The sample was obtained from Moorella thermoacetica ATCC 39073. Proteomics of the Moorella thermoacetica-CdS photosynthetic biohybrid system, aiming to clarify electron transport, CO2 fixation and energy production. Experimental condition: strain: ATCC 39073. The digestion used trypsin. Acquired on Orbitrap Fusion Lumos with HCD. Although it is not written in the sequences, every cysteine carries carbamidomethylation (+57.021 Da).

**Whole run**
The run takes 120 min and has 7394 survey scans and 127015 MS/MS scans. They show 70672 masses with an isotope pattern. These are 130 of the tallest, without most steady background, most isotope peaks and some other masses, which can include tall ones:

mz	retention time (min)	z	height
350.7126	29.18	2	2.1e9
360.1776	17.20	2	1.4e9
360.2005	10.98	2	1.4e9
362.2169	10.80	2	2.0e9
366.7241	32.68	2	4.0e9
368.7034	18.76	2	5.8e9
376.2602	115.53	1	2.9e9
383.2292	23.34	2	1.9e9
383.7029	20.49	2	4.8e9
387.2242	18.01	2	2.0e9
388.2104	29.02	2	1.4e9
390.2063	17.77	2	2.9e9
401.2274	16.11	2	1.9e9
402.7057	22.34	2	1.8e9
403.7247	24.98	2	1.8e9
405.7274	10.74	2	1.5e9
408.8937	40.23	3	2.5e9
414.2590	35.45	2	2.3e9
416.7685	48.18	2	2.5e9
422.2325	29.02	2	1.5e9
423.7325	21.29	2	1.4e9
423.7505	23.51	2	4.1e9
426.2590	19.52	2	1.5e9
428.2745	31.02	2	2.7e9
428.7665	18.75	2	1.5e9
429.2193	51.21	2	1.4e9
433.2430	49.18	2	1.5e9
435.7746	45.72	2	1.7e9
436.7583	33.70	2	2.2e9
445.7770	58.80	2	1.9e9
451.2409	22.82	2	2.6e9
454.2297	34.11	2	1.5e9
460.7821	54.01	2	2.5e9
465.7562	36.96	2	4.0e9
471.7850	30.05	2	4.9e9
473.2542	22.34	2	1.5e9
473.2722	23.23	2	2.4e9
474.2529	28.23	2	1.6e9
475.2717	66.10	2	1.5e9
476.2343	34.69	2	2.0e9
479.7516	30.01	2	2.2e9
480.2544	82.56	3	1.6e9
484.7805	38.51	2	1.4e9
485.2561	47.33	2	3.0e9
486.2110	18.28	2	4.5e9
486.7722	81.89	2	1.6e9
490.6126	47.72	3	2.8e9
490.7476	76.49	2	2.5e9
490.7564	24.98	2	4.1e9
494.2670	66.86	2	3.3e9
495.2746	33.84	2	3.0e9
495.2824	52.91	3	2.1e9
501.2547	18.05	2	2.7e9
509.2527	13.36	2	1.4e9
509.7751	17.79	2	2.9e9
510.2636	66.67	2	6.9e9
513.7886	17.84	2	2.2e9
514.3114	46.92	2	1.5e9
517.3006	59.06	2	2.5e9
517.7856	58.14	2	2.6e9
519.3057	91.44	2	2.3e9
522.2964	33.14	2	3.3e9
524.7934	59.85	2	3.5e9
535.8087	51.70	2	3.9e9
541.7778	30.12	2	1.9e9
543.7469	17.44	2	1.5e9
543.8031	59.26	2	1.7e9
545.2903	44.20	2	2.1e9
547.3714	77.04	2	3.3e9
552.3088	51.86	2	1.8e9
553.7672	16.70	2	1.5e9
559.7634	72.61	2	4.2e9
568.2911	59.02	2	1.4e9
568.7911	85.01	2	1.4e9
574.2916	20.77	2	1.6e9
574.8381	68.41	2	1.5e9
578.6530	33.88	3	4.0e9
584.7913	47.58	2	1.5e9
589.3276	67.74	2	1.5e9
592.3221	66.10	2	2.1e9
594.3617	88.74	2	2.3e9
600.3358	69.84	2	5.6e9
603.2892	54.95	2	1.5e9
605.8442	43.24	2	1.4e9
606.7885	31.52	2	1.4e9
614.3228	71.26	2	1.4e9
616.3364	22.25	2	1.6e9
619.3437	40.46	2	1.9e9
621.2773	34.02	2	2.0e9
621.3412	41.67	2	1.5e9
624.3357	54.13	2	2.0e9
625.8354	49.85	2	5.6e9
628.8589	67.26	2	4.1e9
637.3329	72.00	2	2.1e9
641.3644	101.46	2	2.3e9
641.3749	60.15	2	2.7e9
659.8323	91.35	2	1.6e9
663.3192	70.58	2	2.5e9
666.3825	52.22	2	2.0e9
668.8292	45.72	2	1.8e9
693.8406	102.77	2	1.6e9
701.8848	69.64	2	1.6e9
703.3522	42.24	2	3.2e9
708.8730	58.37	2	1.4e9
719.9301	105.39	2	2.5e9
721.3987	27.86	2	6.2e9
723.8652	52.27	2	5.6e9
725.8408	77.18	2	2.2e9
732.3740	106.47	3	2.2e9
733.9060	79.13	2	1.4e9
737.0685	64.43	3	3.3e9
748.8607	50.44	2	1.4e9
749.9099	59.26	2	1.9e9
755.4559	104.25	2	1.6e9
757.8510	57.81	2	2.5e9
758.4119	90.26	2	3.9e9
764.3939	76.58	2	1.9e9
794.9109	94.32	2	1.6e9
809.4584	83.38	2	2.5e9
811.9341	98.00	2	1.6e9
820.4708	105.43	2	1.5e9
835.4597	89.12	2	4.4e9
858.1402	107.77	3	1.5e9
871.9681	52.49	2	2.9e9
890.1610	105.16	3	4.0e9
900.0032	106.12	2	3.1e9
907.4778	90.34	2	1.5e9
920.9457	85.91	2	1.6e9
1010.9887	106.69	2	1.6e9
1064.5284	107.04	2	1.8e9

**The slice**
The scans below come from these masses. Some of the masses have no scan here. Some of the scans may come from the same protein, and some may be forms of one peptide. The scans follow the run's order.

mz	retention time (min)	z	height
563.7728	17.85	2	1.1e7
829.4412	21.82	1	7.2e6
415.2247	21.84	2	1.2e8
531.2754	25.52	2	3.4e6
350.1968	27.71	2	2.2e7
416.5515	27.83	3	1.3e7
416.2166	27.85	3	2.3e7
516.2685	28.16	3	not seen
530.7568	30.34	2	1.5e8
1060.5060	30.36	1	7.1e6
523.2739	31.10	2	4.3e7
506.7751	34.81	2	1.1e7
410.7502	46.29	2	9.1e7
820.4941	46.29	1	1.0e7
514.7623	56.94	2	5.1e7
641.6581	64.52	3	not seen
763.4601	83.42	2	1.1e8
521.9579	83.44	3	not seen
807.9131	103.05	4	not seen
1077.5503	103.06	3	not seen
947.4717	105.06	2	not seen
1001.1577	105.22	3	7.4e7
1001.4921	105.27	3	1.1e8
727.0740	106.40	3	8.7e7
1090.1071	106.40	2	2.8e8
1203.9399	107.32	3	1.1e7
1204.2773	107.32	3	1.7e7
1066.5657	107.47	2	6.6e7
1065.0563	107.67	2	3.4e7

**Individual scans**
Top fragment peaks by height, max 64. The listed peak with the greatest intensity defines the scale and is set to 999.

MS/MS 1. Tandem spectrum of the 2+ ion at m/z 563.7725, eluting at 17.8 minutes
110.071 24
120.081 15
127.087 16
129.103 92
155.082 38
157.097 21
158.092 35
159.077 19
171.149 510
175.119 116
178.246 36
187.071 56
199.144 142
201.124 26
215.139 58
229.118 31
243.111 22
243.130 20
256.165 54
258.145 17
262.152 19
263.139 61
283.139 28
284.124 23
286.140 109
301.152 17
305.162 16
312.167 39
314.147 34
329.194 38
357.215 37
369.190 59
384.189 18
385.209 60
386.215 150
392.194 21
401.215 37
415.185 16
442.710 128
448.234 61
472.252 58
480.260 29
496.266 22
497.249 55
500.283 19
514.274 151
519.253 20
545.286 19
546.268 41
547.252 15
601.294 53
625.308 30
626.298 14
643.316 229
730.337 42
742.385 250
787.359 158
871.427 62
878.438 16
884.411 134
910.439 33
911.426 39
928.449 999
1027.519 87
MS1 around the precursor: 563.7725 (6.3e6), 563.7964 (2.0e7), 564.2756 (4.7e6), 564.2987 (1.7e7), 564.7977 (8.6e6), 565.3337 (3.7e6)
Possible identities: {"LEPGEEAPER": "99%"}
Source protein: Extradiol ring-cleavage dioxygenase, class III enzyme, subunit B (Moth_2295, Q2RG57)
Peaks accounted for:
787.359	y7
884.411	y8
442.710	y8^2+
175.119	y1
472.252	y4
215.139	a2
601.294	y5
730.337	y6
401.215	y3
158.092	y1-17
384.189	y3-17
301.152	y5^2+

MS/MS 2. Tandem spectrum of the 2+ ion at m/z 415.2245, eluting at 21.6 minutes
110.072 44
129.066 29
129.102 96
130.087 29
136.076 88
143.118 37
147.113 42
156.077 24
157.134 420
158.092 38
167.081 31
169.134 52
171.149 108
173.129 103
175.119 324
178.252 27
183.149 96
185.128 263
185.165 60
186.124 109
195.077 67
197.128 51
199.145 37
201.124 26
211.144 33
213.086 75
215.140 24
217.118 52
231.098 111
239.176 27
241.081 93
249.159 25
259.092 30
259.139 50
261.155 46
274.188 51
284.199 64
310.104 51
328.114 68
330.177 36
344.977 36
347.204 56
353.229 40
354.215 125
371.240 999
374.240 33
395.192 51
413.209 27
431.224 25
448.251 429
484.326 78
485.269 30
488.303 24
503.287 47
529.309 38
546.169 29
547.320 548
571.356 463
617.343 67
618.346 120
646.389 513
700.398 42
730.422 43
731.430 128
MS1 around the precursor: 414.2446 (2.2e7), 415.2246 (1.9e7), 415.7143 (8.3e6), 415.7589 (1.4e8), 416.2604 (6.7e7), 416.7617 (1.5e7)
Possible identities: {"EESLPVR": "99%"}
Source protein: Extradiol ring-cleavage dioxygenase, class III enzyme, subunit B (Moth_2295, Q2RG57)
Peaks accounted for:
371.240	y3
571.356	y5
175.119	y1
354.215	y3-17
231.098	a2
241.081	b2-18
484.326	y4
328.114	b3-18
274.188	y2
700.398	y6
353.229	y3-18
158.092	y1-17
259.092	b2

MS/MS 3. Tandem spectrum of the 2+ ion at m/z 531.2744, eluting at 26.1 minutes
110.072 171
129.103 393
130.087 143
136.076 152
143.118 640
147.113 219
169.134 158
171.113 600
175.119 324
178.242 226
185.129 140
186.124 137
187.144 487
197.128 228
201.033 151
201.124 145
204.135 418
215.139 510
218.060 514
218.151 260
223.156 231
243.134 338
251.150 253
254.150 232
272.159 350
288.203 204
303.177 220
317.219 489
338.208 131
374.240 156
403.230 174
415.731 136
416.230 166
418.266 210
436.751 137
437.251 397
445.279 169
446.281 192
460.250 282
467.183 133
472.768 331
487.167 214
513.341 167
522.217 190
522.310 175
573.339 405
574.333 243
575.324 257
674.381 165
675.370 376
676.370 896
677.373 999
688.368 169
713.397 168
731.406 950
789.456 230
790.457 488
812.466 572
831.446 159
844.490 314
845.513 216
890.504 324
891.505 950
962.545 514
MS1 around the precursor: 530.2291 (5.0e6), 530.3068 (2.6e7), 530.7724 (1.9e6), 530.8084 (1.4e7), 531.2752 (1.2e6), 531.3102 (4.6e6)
Possible identities: {"GCIGTISPTR": "99%"}
Source protein: Extradiol ring-cleavage dioxygenase, class III enzyme, subunit B (Moth_2295, Q2RG57)
Peaks accounted for:
731.406	y7
218.060	b2
573.339	y5
175.119	y1
844.490	y8
460.250	y4
713.397	y7-18
674.381	y6
Looks chimeric with: VATLTEAGVAK, 2+, precursor 530.31. Ions: y1 147.113, b2 171.113, y2 218.151, b3 272.159, y3 317.219, y4 374.240, y5 445.279, y7 675.370

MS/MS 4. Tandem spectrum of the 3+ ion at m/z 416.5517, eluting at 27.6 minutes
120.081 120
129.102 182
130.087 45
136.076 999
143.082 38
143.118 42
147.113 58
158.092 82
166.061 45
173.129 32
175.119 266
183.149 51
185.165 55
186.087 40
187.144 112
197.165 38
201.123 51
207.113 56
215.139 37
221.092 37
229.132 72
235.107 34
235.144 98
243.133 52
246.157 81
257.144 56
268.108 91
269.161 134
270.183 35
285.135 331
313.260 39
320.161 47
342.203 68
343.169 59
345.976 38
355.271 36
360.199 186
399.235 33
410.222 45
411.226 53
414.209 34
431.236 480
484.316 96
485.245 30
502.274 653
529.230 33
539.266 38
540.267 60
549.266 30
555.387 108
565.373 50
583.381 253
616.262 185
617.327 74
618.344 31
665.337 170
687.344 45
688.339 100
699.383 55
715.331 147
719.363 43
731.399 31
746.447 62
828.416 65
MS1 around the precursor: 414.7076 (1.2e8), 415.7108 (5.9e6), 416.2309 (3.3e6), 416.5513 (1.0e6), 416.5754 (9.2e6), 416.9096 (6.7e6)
Possible identities: {"VYGVIVSCGHR selected as M+1": "99%"}
Source protein: Extradiol ring-cleavage dioxygenase, class III enzyme, subunit B (Moth_2295, Q2RG57)
Peaks accounted for:
136.076	immonium Y
175.119	y1
616.262	y5
715.331	y6
235.144	a2
158.092	y1-17
828.416	y7
320.161	b3
270.183	internal-GVI
529.230	y4

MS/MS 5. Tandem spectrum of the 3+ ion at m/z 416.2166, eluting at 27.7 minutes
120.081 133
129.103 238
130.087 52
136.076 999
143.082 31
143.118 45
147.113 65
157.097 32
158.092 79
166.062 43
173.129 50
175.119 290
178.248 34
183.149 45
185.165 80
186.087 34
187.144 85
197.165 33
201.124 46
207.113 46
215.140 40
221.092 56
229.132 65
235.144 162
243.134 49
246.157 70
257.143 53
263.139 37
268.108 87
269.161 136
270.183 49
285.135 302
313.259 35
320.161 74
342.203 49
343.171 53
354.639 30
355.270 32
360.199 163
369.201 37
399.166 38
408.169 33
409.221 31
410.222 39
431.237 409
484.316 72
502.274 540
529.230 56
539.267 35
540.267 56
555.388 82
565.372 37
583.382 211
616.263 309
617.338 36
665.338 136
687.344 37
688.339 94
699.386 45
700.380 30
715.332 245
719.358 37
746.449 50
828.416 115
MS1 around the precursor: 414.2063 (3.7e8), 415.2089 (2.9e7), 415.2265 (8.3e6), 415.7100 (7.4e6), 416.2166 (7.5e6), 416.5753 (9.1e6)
Possible identities: {"VYGVIVSCGHR": "99%"}
Source protein: Extradiol ring-cleavage dioxygenase, class III enzyme, subunit B (Moth_2295, Q2RG57)
Peaks accounted for:
136.076	immonium Y
616.263	y5
175.119	y1
715.332	y6
235.144	a2
828.416	y7
158.092	y1-17
320.161	b3
529.230	y4
270.183	internal-GVI
263.139	b2
369.201	y3
Looks chimeric with: KIIEVYAANAR, 3+, precursor 416.58. Ions: y2 246.157, b3 355.270, y3 360.199, y4 431.237, b4 484.316, y5 502.274, b5 583.382, y6 665.338, b6 746.449

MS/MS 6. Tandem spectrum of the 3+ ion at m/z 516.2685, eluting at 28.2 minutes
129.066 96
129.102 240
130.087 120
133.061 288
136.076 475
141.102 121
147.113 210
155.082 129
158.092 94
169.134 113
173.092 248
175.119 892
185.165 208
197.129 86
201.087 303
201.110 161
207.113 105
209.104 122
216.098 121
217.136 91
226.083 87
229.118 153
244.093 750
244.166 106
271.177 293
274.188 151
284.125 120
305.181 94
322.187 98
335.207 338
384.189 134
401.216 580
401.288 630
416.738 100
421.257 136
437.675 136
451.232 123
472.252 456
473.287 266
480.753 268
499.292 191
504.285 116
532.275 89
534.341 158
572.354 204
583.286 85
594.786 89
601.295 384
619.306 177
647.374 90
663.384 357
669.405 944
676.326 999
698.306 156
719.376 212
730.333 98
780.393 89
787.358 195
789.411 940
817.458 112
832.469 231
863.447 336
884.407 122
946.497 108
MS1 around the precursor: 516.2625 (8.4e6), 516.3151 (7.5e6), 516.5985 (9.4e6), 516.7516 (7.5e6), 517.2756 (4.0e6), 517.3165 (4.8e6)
Compared with scan 1, the neutral mass is about 420.25 Da heavier. Shared peaks include scan 1's y1, y3, y4, y5, y6, y7 and y8.
Possible identities: {"LVAHLEPGEEAPER": "99%"}
Source protein: Extradiol ring-cleavage dioxygenase, class III enzyme, subunit B (Moth_2295, Q2RG57)
Peaks accounted for:
175.119	y1
401.216	y3
472.252	y4
601.295	y5
663.384	b6
185.165	a2
787.358	y7
201.110	y3^2+
534.341	b5
421.257	b4
384.189	y3-17
451.232	internal-AHLE
884.407	y8
284.125	internal-EPG
817.458	b8
946.497	b9
730.333	y6
322.187	internal-AHL
158.092	y1-17
583.286	y5-18

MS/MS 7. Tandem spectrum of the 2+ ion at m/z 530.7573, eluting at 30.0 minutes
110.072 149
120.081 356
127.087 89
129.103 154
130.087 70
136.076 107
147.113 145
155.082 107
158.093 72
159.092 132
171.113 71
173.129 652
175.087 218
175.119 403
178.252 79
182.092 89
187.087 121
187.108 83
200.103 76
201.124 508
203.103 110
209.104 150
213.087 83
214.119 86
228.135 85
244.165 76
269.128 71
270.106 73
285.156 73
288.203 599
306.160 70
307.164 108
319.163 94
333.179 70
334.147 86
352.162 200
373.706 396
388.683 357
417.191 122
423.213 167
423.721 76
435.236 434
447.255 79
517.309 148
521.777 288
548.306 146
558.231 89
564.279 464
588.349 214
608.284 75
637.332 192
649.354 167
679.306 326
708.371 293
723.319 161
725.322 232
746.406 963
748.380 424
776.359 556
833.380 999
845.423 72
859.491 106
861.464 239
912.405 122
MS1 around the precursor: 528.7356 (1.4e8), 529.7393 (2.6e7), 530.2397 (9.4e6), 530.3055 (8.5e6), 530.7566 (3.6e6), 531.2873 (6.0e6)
Possible identities: {"GGIGPDEPYR": "99%"}
Source protein: Extradiol ring-cleavage dioxygenase, class III enzyme, subunit B (Moth_2295, Q2RG57)
Peaks accounted for:
833.380	y7
776.359	y6
564.279	y4
435.236	y3
175.119	y1
388.683	y6^2+
679.306	y5
417.191	y7^2+
136.076	immonium Y
228.135	b3
285.156	b4
158.093	y1-17
Looks chimeric with: QAICASLAAR, 2+, precursor 530.79. Ions: b2 200.103, y5 517.309, y6 588.349, y7 748.380, y8 861.464

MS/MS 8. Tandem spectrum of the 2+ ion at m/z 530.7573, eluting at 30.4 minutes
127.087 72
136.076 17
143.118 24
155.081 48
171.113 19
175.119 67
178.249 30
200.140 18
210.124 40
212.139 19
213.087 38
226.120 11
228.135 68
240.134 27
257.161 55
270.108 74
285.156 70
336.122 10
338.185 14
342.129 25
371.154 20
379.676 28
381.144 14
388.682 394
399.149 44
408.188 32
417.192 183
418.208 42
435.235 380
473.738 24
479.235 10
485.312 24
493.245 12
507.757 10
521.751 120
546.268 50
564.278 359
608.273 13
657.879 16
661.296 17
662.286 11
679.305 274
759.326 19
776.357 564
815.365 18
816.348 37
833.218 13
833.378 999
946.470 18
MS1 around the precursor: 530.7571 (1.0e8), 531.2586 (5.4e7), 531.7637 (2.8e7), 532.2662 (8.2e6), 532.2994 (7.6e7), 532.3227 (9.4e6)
Same precursor as scan 7 and at about the same time. The peaks in common include that scan's y1, y3, y4, y5, y6, y6^2+, y7 and y7^2+.
Possible identities: {"GGIGPDEPYR": "99%"}
Source protein: Extradiol ring-cleavage dioxygenase, class III enzyme, subunit B (Moth_2295, Q2RG57)
Peaks accounted for:
833.378	y7
776.357	y6
388.682	y6^2+
435.235	y3
564.278	y4
679.305	y5
417.192	y7^2+
521.751	precursor-18^2+
270.108	internal-GPD
127.087	internal-GP-28
285.156	b4
228.135	b3
175.119	y1
257.161	a4
546.268	y4-18
155.081	internal-GP
399.149	internal-GPDE
418.208	y3-17
210.124	b3-18
213.087	internal-PD
816.348	y7-17
408.188	y7-18^2+
379.676	y6-18^2+
342.129	internal-PDE
143.118	internal-GI-28
473.738	y8^2+
171.113	internal-GI
759.326	y6-17
946.470	y8
200.140	a3
815.365	y7-18
136.076	immonium Y
661.296	y5-18
338.185	y2
608.273	b7-18
493.245	y9-18^2+

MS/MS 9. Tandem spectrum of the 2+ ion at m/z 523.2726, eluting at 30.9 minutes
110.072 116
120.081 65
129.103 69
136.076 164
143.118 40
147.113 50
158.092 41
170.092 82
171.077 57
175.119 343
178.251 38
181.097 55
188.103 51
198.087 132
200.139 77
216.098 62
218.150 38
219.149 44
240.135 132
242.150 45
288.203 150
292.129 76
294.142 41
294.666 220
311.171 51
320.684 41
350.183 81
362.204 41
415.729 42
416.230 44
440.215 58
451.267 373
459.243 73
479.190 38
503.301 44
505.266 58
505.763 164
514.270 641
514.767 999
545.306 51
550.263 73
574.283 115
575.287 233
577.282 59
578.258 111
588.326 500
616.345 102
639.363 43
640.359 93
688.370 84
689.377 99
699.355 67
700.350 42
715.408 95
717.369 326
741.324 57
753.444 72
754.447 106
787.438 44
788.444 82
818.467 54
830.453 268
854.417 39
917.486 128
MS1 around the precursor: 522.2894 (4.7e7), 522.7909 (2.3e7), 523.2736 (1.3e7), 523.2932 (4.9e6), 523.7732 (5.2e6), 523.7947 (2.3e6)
Possible identities: {"QSLEHYLR": "90%"}
Source protein: Extradiol ring-cleavage dioxygenase, class III enzyme, subunit B (Moth_2295, Q2RG57)
Peaks accounted for:
514.767	precursor-17^2+
514.270	precursor-18^2+
588.326	y4
451.267	y3
175.119	y1
717.369	y5
830.453	y6
294.666	y4^2+
136.076	immonium Y
288.203	y2
198.087	b2-18
917.486	y7
110.072	immonium H
578.258	b5-17
350.183	y5-18^2+
459.243	y7^2+
699.355	y5-18
216.098	b2
440.215	b4-18
741.324	b6-17
311.171	b3-18
188.103	a2
416.230	y6^2+ M+1
415.729	y6^2+
158.092	y1-17

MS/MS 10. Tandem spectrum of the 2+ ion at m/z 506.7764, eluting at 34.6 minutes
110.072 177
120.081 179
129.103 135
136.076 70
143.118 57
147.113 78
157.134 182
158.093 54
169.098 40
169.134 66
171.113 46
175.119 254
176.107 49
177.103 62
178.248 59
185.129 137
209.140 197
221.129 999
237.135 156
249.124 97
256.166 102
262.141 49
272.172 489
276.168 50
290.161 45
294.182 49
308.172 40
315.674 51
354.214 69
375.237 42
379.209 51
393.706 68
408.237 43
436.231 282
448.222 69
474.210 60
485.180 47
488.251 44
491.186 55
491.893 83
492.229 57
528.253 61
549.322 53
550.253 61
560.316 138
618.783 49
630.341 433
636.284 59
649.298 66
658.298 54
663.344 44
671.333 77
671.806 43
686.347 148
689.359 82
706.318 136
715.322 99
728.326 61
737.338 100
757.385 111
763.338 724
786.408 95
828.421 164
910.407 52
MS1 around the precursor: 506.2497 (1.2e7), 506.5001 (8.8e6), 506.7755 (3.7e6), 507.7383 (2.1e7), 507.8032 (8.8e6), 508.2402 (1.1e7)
Possible identities: {"ALAAGLEDPR": "99%"}
Source protein: Extradiol ring-cleavage dioxygenase, class III enzyme, subunit B (Moth_2295, Q2RG57)
Peaks accounted for:
272.172	y2
175.119	y1
157.134	a2
828.421	y8
686.347	y6
185.129	b2
757.385	y7
256.166	b3
158.093	y1-17

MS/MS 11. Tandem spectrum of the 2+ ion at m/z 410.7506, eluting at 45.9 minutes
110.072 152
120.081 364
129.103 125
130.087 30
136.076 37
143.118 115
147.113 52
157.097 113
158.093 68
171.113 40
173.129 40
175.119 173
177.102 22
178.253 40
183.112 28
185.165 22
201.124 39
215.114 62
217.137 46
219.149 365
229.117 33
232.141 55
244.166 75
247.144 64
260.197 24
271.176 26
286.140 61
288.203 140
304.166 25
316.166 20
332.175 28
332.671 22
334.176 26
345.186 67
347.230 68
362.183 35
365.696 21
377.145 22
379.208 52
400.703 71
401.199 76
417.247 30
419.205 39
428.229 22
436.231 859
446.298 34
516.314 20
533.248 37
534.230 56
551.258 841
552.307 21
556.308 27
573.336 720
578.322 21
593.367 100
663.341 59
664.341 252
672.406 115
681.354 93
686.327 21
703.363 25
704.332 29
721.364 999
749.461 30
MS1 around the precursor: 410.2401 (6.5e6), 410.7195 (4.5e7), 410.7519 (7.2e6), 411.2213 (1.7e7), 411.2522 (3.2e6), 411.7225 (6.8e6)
Possible identities: {"AGVFVSLK": "90%"}
Source protein: Extradiol ring-cleavage dioxygenase, class III enzyme, subunit B (Moth_2295, Q2RG57)
Peaks accounted for:
120.081	immonium F
129.103	y1-18
593.367	y5
347.230	y3
147.113	y1
446.298	y4
749.461	y7
130.087	y1-17
260.197	y2
Looks chimeric with: FVGVELR, 2+, precursor 410.24. Ions: y1 175.119, b2 247.144, y2 288.203, b3 304.166, y3 417.247, y4 516.314, y5 573.336, y6 672.406

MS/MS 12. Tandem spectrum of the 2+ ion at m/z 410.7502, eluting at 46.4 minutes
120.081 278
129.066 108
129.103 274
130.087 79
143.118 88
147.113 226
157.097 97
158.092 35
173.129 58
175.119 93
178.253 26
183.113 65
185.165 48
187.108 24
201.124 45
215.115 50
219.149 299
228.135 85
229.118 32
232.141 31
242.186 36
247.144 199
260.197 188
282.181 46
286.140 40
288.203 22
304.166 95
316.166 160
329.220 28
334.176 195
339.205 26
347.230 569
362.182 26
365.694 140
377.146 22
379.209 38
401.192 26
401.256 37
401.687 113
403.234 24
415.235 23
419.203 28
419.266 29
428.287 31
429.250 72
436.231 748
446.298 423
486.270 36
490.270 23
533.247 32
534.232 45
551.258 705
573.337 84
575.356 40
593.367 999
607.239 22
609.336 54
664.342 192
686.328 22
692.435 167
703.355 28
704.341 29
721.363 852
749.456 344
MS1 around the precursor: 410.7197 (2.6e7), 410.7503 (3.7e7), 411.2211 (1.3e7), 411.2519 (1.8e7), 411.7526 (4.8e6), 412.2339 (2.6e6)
The same precursor as scan 11. Shared peaks include that scan's y1, y2, y3, y4, y5 and y7.
Possible identities: {"AGVFVSLK": "99%"}
Source protein: Extradiol ring-cleavage dioxygenase, class III enzyme, subunit B (Moth_2295, Q2RG57)
Peaks accounted for:
593.367	y5
347.230	y3
446.298	y4
749.456	y7
120.081	immonium F
129.103	y1-18
147.113	y1
334.176	internal-FVS
260.197	y2
692.435	y6
316.166	internal-FVS-18
129.066	b2
304.166	internal-GVF
228.135	b3
130.087	y1-17
575.356	y5-18
242.186	y2-18
428.287	y4-18
329.220	y3-18
403.234	internal-GVFV

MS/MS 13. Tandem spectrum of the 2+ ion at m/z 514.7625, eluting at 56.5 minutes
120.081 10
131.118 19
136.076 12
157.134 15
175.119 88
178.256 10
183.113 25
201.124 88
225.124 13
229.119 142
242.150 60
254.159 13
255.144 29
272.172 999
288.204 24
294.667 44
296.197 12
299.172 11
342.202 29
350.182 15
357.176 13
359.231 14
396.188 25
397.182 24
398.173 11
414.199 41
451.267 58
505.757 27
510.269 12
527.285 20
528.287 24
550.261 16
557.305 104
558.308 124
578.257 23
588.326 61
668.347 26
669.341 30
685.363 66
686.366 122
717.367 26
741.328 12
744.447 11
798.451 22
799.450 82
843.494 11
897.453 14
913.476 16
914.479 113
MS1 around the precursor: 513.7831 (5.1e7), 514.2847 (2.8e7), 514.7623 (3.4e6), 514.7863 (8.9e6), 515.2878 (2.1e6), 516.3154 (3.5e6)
Relative to scan 9, this peptide measures about 17.02 Da lighter. Shared peaks include that scan's y1, y2, y3, y4, y4^2+ and y5.
Possible identities: {"(-17.03)-QSLEHYLR": "90%"}
Source protein: Extradiol ring-cleavage dioxygenase, class III enzyme, subunit B (Moth_2295, Q2RG57)
Peaks accounted for:
175.119	y1
588.326	y4
451.267	y3
294.667	y4^2+
505.757	precursor-18^2+
717.367	y5
288.204	y2
578.257	b5
550.261	a5
350.182	y5-18^2+
136.076	immonium Y
741.328	b6
Looks chimeric with: IDIQGLDPR, 2+, precursor 513.78. Ions: b2 229.119, y2 272.172, b3 342.202, b5 527.285, y5 557.305, y6 685.363, y7 798.451, y8 913.476

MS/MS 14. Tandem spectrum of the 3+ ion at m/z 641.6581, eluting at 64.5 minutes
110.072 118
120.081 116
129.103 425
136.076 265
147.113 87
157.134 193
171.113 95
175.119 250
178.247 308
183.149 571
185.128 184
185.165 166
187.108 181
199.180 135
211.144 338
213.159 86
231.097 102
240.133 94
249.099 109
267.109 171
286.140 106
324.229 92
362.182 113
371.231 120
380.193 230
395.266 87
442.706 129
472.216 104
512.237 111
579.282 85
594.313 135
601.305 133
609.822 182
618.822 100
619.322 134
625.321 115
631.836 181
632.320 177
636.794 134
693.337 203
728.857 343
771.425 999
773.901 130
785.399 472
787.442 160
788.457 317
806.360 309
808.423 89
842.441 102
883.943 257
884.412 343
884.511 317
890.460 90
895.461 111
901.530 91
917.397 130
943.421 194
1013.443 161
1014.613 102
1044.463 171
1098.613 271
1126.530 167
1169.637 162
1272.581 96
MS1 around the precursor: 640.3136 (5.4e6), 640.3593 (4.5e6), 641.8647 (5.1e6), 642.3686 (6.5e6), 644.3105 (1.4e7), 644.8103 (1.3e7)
Compared with scan 6, the neutral mass is about 376.17 Da heavier. Shared peaks include scan 6's y1, y5 and y8.
Possible identities: {"GVGYLVAHLEPGEEAPER": "85%", "none of these": "15%"}
Source protein: Extradiol ring-cleavage dioxygenase, class III enzyme, subunit B (Moth_2295, Q2RG57)
Peaks accounted for:
129.103	a2
884.412	y8
136.076	immonium Y
883.943	y16^2+
175.119	y1
1126.530	y10
1013.443	y9
601.305	y5
773.901	y14^2+
442.706	y8^2+
110.072	immonium H

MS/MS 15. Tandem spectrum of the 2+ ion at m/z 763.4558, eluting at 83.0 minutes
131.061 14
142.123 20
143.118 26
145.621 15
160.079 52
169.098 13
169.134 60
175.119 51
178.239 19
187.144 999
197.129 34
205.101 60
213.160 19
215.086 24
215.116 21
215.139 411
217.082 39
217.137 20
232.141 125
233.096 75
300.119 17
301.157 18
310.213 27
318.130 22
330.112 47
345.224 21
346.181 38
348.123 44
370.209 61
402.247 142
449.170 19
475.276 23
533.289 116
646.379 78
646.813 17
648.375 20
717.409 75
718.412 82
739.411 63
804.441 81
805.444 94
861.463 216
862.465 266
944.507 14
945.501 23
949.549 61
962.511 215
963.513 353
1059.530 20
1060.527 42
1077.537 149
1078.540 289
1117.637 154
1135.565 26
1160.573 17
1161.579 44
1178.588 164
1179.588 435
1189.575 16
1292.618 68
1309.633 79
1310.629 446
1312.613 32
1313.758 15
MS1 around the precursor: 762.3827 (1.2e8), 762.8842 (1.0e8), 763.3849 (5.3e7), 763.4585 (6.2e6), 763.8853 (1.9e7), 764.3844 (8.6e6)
Possible identities: {"VLPVPAPLPPELAGR": "90%"}
Source protein: Extradiol ring-cleavage dioxygenase, class III enzyme, subunit B (Moth_2295, Q2RG57)
Peaks accounted for:
1117.637	y11
232.141	y2
739.411	y7
370.209	y7^2+
949.549	y9
175.119	y1
310.213	b3
475.276	y9^2+
215.116	y2-17
648.375	y13-18^2+
213.160	b2
1313.758	y13

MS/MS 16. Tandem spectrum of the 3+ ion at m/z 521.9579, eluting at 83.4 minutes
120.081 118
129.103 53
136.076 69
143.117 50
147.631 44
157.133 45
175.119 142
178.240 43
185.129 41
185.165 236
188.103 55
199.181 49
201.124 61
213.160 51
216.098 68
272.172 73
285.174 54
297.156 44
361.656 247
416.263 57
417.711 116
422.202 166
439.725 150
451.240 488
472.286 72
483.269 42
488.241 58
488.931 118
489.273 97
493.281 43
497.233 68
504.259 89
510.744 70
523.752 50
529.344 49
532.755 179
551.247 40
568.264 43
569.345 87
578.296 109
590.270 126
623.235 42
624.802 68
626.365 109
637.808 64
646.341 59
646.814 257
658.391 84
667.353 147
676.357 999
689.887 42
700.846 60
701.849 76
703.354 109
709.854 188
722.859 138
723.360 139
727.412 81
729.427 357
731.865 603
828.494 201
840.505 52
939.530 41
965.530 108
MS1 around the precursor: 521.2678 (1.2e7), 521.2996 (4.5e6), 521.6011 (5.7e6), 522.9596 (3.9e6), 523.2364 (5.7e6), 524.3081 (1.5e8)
Possible identities: not identified

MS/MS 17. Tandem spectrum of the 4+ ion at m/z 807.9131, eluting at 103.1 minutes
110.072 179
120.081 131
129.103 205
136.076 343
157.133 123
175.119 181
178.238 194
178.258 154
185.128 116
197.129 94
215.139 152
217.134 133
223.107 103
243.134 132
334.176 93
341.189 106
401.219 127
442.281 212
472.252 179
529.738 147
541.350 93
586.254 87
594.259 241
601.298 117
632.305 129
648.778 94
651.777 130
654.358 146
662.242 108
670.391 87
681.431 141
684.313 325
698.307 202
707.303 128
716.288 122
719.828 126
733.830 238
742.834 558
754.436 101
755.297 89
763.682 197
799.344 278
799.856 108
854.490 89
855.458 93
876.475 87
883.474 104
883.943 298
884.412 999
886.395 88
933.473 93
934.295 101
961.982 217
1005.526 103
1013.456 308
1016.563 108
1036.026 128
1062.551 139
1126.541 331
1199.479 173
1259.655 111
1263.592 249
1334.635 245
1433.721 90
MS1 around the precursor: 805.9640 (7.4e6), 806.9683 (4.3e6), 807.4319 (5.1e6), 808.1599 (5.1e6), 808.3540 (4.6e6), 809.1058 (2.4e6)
Against scan 14, the neutral mass is about 1305.67 Da heavier. Shared peaks include that scan's y1, y5, y8, y9, y10 and y16^2+.
Possible identities: {"VKGEVLSYEGPFGVGYLVAHLEPGEEAPER": "99%"}
Source protein: Extradiol ring-cleavage dioxygenase, class III enzyme, subunit B (Moth_2295, Q2RG57)
Peaks accounted for:
884.412	y8
136.076	immonium Y
1126.541	y10
1013.456	y9
883.943	y16^2+
1263.592	y11
1334.635	y12
961.982	y18^2+
175.119	y1
110.072	immonium H
472.252	y4
215.139	internal-LE-28
1062.551	b10
243.134	internal-LE
120.081	immonium F
632.305	y11^2+
401.219	y3
601.298	y5
1005.526	b9
933.473	y17^2+
334.176	internal-GYL
1433.721	y13
876.475	b8

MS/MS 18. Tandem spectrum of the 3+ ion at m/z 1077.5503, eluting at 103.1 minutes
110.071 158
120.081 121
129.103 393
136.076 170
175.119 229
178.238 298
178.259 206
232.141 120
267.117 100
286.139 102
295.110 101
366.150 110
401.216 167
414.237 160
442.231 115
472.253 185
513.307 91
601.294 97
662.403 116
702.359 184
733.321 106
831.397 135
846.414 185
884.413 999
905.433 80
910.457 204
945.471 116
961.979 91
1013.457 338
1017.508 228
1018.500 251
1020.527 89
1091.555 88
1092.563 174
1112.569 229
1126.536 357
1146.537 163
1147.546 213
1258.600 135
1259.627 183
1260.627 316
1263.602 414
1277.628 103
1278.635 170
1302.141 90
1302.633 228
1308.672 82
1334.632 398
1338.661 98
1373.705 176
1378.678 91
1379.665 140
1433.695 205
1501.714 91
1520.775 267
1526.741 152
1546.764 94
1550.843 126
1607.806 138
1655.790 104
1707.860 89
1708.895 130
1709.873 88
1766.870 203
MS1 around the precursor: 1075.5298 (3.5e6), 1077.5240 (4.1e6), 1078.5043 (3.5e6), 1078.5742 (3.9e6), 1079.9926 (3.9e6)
Possible identities: {"VKGEVLSYEGPFGVGYLVAHLEPGEEAPER selected as M+2": "99%"}
Source protein: Extradiol ring-cleavage dioxygenase, class III enzyme, subunit B (Moth_2295, Q2RG57)
Peaks accounted for:
884.413	y8
1263.602	y11
1334.632	y12
1126.536	y10
1013.457	y9
1112.569	y21^2+
175.119	y1
1302.633	y24^2+ M+1
1433.695	y13
1766.870	y16
472.253	y4
846.414	y15-18^2+
136.076	immonium Y
401.216	y3
414.237	b4
110.071	immonium H
1258.600	y23^2+
120.081	immonium F
286.139	internal-GEV
601.294	y5
1546.764	y14
513.307	b5
961.979	y18^2+
1302.141	y24^2+
1709.873	y15

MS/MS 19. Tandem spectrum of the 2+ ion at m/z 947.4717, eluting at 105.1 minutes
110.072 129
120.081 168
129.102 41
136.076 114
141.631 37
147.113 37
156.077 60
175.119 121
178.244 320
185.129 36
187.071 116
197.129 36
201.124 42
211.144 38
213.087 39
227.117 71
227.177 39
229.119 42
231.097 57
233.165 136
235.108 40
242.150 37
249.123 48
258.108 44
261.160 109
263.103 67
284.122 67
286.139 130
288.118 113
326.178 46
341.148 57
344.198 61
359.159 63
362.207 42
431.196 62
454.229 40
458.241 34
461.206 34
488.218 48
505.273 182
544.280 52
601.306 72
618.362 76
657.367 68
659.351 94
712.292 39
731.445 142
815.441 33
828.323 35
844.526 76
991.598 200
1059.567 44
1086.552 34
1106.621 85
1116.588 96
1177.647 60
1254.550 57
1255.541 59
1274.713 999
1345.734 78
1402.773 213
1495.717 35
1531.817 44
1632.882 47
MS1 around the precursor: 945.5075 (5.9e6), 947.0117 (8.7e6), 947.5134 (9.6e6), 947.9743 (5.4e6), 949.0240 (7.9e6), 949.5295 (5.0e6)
Possible identities: {"GEVLSYEGPFGVGYLVAH": "99%"}
Source protein: Extradiol ring-cleavage dioxygenase, class III enzyme, subunit B (Moth_2295, Q2RG57)
Peaks accounted for:
120.081	immonium F
286.139	b3
110.072	immonium H
187.071	b2
136.076	immonium Y
1116.588	y11
659.351	y6
227.117	y2
156.077	y1
326.178	y3
1059.567	y10
1495.717	y14
815.441	y8

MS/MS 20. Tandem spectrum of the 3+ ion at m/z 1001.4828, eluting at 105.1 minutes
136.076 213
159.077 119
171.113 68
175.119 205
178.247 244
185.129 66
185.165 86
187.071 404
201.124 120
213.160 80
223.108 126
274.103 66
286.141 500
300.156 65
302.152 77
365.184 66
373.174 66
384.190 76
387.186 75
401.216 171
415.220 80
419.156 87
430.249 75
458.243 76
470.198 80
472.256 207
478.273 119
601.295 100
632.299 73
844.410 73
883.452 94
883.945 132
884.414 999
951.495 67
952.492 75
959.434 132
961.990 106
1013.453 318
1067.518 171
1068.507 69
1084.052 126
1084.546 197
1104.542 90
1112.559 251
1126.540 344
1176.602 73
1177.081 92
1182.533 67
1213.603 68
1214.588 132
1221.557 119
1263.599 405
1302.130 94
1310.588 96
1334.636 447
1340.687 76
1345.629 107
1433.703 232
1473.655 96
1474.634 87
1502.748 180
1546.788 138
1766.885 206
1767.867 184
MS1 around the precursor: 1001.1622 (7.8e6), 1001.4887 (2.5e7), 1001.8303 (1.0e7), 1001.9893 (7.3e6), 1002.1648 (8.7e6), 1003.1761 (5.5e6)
Possible identities: {"GEVLSYEGPFGVGYLVAHLEPGEEAPER selected as M+1": "90%"}
Source protein: Extradiol ring-cleavage dioxygenase, class III enzyme, subunit B (Moth_2295, Q2RG57)
Peaks accounted for:
884.414	y8
286.141	b3
1334.636	y12
1263.599	y11
187.071	b2
1126.540	y10
1013.453	y9
1112.559	y21^2+
1433.703	y13
136.076	immonium Y
472.256	y4
1766.885	y16
175.119	y1
1084.546	y20^2+ M+1
401.216	y3
1546.788	y14
883.945	y16^2+
1084.052	y20^2+
201.124	internal-LS
159.077	a2
961.990	y18^2+
601.295	y5
1302.130	y24^2+
1177.081	y22^2+
185.165	internal-VL-28
213.160	internal-VL
302.152	internal-GPF
458.243	internal-PFGVG
384.190	y3-17
632.299	y11^2+
171.113	internal-VA

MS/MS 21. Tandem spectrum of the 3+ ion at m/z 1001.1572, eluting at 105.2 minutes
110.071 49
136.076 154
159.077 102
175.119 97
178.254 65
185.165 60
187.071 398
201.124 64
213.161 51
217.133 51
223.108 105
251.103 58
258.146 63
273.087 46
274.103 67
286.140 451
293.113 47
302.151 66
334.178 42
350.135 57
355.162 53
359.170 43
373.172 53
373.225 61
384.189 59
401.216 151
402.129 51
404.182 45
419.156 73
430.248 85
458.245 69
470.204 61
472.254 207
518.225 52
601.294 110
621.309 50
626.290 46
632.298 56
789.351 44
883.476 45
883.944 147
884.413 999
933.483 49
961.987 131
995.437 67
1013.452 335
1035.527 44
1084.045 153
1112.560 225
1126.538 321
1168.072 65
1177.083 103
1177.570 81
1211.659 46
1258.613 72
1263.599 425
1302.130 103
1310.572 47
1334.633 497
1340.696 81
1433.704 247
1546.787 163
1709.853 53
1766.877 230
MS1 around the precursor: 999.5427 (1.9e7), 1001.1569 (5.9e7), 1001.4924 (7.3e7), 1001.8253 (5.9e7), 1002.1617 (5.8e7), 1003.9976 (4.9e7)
Compared with scan 17, the neutral mass is about 227.17 Da lighter. Shared peaks include that scan's y10, y11, y11^2+, y12, y13, y16^2+, y17^2+ and y18^2+.
Possible identities: {"GEVLSYEGPFGVGYLVAHLEPGEEAPER": "99%"}
Source protein: Extradiol ring-cleavage dioxygenase, class III enzyme, subunit B (Moth_2295, Q2RG57)
Peaks accounted for:
884.413	y8
1334.633	y12
286.140	b3
1263.599	y11
187.071	b2
1013.452	y9
1126.538	y10
1433.704	y13
1766.877	y16
1112.560	y21^2+
472.254	y4
1546.787	y14
136.076	immonium Y
1084.045	y20^2+
401.216	y3
883.944	y16^2+
961.987	y18^2+
601.294	y5
223.108	internal-SY-28
1302.130	y24^2+
1177.083	y22^2+
159.077	a2
175.119	y1
1258.613	y23^2+
995.437	y9-18
302.151	internal-GPF
1168.072	y22-18^2+
201.124	internal-LS
258.146	a3
185.165	internal-VL-28
384.189	y3-17
251.103	internal-SY
350.135	internal-YEG
632.298	y11^2+
1709.853	y15
213.161	internal-VL
621.309	internal-PFGVGY
110.071	immonium H
933.483	y17^2+
293.113	internal-YE
1035.527	y19^2+
359.170	internal-GPFG
334.178	internal-GYL

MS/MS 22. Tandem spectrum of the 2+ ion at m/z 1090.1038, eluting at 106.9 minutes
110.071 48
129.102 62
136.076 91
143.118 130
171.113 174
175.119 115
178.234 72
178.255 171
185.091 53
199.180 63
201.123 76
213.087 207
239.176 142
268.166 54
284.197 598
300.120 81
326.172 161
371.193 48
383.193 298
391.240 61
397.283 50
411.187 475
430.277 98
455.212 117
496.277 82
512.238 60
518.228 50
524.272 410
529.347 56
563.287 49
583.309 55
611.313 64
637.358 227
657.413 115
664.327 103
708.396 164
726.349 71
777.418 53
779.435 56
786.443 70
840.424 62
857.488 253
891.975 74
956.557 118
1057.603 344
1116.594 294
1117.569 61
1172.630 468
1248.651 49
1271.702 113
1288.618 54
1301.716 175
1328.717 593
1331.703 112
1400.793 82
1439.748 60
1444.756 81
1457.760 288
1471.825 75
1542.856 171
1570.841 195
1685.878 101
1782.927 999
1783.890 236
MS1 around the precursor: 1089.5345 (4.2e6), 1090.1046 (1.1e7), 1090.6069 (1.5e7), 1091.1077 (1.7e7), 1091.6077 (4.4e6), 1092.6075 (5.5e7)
Possible identities: {"GLLLPDLEGVDTVAEQVAIAR": "99%"}
Source protein: Extradiol ring-cleavage dioxygenase, class III enzyme, subunit B (Moth_2295, Q2RG57)
Peaks accounted for:
1782.927	y17
284.197	b3
1328.717	y13
1172.630	y11
1057.603	y10
1457.760	y14
857.488	y8
213.087	internal-PD
1570.841	y15
171.113	b2
326.172	internal-LPD
143.118	a2
956.557	y9
455.212	internal-PDLE
657.413	y6
175.119	y1
1271.702	y12
1685.878	y16
430.277	y4
201.123	internal-TV
891.975	y17^2+
786.443	y7
512.238	internal-PDLEG
1439.748	y14-18
529.347	y5
777.418	y15-17^2+
185.091	internal-PD-28
397.283	b4

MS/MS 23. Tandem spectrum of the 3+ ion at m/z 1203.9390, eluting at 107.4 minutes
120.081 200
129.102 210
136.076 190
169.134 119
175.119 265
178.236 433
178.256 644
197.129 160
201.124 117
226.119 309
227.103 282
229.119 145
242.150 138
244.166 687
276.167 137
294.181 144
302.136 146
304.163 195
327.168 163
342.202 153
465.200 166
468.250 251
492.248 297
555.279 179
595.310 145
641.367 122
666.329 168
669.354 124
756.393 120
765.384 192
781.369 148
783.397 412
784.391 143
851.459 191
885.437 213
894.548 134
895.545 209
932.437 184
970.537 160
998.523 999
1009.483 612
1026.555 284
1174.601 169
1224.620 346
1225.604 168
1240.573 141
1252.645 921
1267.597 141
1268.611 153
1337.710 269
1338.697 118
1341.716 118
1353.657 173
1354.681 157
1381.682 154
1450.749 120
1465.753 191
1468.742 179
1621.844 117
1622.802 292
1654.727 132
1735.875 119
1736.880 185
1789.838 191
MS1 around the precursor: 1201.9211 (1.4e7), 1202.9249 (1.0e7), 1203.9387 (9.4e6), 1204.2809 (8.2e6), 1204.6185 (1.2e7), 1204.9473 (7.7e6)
Possible identities: {"FPPVTVDELPELQYSVDVLSEPEPATVADLDPK": "90%"}
Source protein: Extradiol ring-cleavage dioxygenase, class III enzyme, subunit B (Moth_2295, Q2RG57)
Peaks accounted for:
998.523	b9
1252.645	y12
244.166	y2
1224.620	b11
492.248	internal-LQYS
1026.555	y10
1337.710	b12
885.437	b8
129.102	y1-18
120.081	immonium F
1465.753	b13
136.076	immonium Y
555.279	internal-PATVAD
465.200	internal-YSVD
1354.681	y25-17^2+
1381.682	y13
302.136	internal-SVD
595.310	internal-PEPATV
294.181	internal-PPV
641.367	b6
756.393	b7

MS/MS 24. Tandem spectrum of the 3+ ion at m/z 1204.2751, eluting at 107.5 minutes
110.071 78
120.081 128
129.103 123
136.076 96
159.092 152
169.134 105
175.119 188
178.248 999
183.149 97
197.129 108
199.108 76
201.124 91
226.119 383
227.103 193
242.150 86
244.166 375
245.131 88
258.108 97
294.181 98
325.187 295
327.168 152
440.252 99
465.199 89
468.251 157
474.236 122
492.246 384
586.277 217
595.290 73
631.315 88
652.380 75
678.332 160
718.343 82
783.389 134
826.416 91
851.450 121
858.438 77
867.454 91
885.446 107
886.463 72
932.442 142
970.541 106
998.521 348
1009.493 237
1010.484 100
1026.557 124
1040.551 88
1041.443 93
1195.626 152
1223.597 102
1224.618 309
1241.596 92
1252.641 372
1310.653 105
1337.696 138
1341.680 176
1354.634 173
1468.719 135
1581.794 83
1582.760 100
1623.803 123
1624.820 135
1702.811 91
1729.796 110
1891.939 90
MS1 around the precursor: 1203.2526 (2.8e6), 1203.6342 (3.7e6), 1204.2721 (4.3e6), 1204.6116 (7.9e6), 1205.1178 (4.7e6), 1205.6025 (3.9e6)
Possible identities: {"FPPVTVDELPELQYSVDVLSEPEPATVADLDPK selected as M+1": "90%"}
Source protein: Extradiol ring-cleavage dioxygenase, class III enzyme, subunit B (Moth_2295, Q2RG57)
Peaks accounted for:
492.246	internal-LQYS
244.166	y2
1252.641	y12
998.521	b9
1224.618	b11
1337.696	b12
1468.719	y14
120.081	immonium F
1026.557	y10
129.103	y1-18
885.446	b8
440.252	internal-PATVA
294.181	internal-PPV
136.076	immonium Y
465.199	internal-YSVD
245.131	b2
1581.794	y15
718.343	internal-PELQYS

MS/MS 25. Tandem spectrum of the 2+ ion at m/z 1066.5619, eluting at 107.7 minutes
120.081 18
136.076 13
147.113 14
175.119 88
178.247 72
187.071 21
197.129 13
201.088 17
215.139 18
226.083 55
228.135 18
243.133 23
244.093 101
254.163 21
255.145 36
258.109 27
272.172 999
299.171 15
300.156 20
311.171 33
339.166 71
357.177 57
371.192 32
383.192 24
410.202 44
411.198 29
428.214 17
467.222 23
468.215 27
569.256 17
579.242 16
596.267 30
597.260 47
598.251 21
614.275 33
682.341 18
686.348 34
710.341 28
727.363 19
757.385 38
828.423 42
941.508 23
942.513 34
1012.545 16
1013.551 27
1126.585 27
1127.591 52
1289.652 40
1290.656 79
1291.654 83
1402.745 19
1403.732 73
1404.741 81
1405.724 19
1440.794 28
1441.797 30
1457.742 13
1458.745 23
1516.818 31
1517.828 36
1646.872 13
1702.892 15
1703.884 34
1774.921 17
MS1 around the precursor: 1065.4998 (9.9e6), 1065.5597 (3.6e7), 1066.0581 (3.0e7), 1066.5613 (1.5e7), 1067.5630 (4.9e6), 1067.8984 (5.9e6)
Possible identities: {"ENLAGEIIYNALAAGLEDPR selected as M+3": "90%"}
Source protein: Extradiol ring-cleavage dioxygenase, class III enzyme, subunit B (Moth_2295, Q2RG57)
Peaks accounted for:
272.172	y2
244.093	b2
175.119	y1
1291.654	y12 M+2
1290.656	y12 M+1
339.166	b3-18
357.177	b3
226.083	b2-18
1127.591	y11 M+1
410.202	b4-18
828.423	y8
1289.652	y12
757.385	y7
255.145	y2-17
686.348	y6
942.513	y9 M+1
614.275	b6
371.192	internal-LAGE
596.267	b6-18
710.341	b7-17
1126.585	y11
258.109	internal-AGE
1013.551	y10 M+1
941.508	y9
467.222	b5-18
243.133	internal-EI
254.163	y2-18
187.071	internal-GE
300.156	internal-GEI
727.363	b7
1402.745	y13
215.139	internal-EI-28
228.135	internal-NL
428.214	b4
1012.545	y10
299.171	internal-NLA
136.076	immonium Y

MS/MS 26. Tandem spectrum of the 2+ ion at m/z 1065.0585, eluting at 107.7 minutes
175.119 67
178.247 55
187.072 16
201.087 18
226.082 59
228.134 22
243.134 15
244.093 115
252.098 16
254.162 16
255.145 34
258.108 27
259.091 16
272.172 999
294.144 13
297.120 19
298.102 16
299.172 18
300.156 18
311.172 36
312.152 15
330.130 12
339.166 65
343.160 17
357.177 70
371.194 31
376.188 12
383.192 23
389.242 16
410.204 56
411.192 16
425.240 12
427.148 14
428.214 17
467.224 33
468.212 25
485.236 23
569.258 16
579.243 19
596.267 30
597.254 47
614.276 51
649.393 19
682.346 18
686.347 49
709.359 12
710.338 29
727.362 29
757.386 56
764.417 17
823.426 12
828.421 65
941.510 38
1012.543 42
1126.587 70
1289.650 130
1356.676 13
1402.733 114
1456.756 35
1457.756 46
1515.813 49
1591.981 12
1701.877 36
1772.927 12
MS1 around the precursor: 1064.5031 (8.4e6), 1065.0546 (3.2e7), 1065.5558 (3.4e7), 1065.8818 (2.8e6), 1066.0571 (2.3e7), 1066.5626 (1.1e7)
Relative to scan 10, this peptide measures about 1116.56 Da heavier. The peaks in common include that scan's y1, y2, y6, y7 and y8.
Possible identities: {"ENLAGEIIYNALAAGLEDPR": "90%"}
Source protein: Extradiol ring-cleavage dioxygenase, class III enzyme, subunit B (Moth_2295, Q2RG57)
Peaks accounted for:
272.172	y2
1289.650	y12
244.093	b2
1402.733	y13
1126.587	y11
357.177	b3
175.119	y1
339.166	b3-18
828.421	y8
226.082	b2-18
757.386	y7
410.204	b4-18
614.276	b6
1515.813	y14
686.347	y6
597.254	b6-17
1012.543	y10
941.510	y9
1701.877	y16
255.145	y2-17
467.224	b5-18
371.194	internal-LAGE
596.267	b6-18
727.362	b7
710.338	b7-17
258.108	internal-AGE
468.212	b5-17
485.236	b5
228.134	internal-NL
300.156	internal-GEI
299.172	internal-NLA
428.214	b4
411.192	b4-17
254.162	y2-18
187.072	internal-GE
243.134	internal-EI
823.426	b8-17
1772.927	y17

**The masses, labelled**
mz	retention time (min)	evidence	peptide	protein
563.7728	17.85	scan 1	LEPGEEAPER	Extradiol ring-cleavage dioxygenase, class III enzyme, subunit B (Q2RG57)
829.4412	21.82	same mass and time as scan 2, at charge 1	EESLPVR	Extradiol ring-cleavage dioxygenase, class III enzyme, subunit B (Q2RG57)
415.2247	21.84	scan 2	EESLPVR	Extradiol ring-cleavage dioxygenase, class III enzyme, subunit B (Q2RG57)
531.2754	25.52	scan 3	GCIGTISPTR	Extradiol ring-cleavage dioxygenase, class III enzyme, subunit B (Q2RG57)
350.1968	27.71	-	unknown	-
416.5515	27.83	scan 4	VYGVIVSCGHR selected as M+1	Extradiol ring-cleavage dioxygenase, class III enzyme, subunit B (Q2RG57)
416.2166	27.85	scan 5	VYGVIVSCGHR	Extradiol ring-cleavage dioxygenase, class III enzyme, subunit B (Q2RG57)
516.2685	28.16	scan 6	LVAHLEPGEEAPER	Extradiol ring-cleavage dioxygenase, class III enzyme, subunit B (Q2RG57)
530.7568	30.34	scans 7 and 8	GGIGPDEPYR	Extradiol ring-cleavage dioxygenase, class III enzyme, subunit B (Q2RG57)
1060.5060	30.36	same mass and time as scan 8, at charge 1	GGIGPDEPYR	Extradiol ring-cleavage dioxygenase, class III enzyme, subunit B (Q2RG57)
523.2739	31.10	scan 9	QSLEHYLR	Extradiol ring-cleavage dioxygenase, class III enzyme, subunit B (Q2RG57)
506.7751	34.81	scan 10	ALAAGLEDPR	Extradiol ring-cleavage dioxygenase, class III enzyme, subunit B (Q2RG57)
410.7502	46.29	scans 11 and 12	AGVFVSLK	Extradiol ring-cleavage dioxygenase, class III enzyme, subunit B (Q2RG57)
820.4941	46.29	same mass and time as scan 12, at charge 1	AGVFVSLK	Extradiol ring-cleavage dioxygenase, class III enzyme, subunit B (Q2RG57)
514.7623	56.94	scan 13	(-17.03)-QSLEHYLR	Extradiol ring-cleavage dioxygenase, class III enzyme, subunit B (Q2RG57)
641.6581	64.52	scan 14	GVGYLVAHLEPGEEAPER	Extradiol ring-cleavage dioxygenase, class III enzyme, subunit B (Q2RG57)
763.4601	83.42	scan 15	VLPVPAPLPPELAGR	Extradiol ring-cleavage dioxygenase, class III enzyme, subunit B (Q2RG57)
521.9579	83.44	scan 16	unknown	-
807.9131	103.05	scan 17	VKGEVLSYEGPFGVGYLVAHLEPGEEAPER	Extradiol ring-cleavage dioxygenase, class III enzyme, subunit B (Q2RG57)
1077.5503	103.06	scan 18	VKGEVLSYEGPFGVGYLVAHLEPGEEAPER selected as M+2	Extradiol ring-cleavage dioxygenase, class III enzyme, subunit B (Q2RG57)
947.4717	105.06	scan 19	GEVLSYEGPFGVGYLVAH	Extradiol ring-cleavage dioxygenase, class III enzyme, subunit B (Q2RG57)
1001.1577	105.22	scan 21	GEVLSYEGPFGVGYLVAHLEPGEEAPER	Extradiol ring-cleavage dioxygenase, class III enzyme, subunit B (Q2RG57)
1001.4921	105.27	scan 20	GEVLSYEGPFGVGYLVAHLEPGEEAPER selected as M+1	Extradiol ring-cleavage dioxygenase, class III enzyme, subunit B (Q2RG57)
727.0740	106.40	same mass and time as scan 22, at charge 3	GLLLPDLEGVDTVAEQVAIAR	Extradiol ring-cleavage dioxygenase, class III enzyme, subunit B (Q2RG57)
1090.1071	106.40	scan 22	GLLLPDLEGVDTVAEQVAIAR	Extradiol ring-cleavage dioxygenase, class III enzyme, subunit B (Q2RG57)
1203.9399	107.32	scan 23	FPPVTVDELPELQYSVDVLSEPEPATVADLDPK	Extradiol ring-cleavage dioxygenase, class III enzyme, subunit B (Q2RG57)
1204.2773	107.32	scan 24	FPPVTVDELPELQYSVDVLSEPEPATVADLDPK selected as M+1	Extradiol ring-cleavage dioxygenase, class III enzyme, subunit B (Q2RG57)
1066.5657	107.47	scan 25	ENLAGEIIYNALAAGLEDPR selected as M+3	Extradiol ring-cleavage dioxygenase, class III enzyme, subunit B (Q2RG57)
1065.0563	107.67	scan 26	ENLAGEIIYNALAAGLEDPR	Extradiol ring-cleavage dioxygenase, class III enzyme, subunit B (Q2RG57)

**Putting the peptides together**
- Scans 1, 2, 3, 4, 5, 6, 7, 8, 9, 10, 11, 12, 13, 14, 15, 17, 18, 19, 20, 21, 22, 23, 24, 25 and 26: 17 peptides of Extradiol ring-cleavage dioxygenase, class III enzyme, subunit B (Moth_2295, Q2RG57). These scans cover residues 251-280, 292-298, 302-309, 313-335, 342-415, 417-437 and 440-449 of its 459 residues.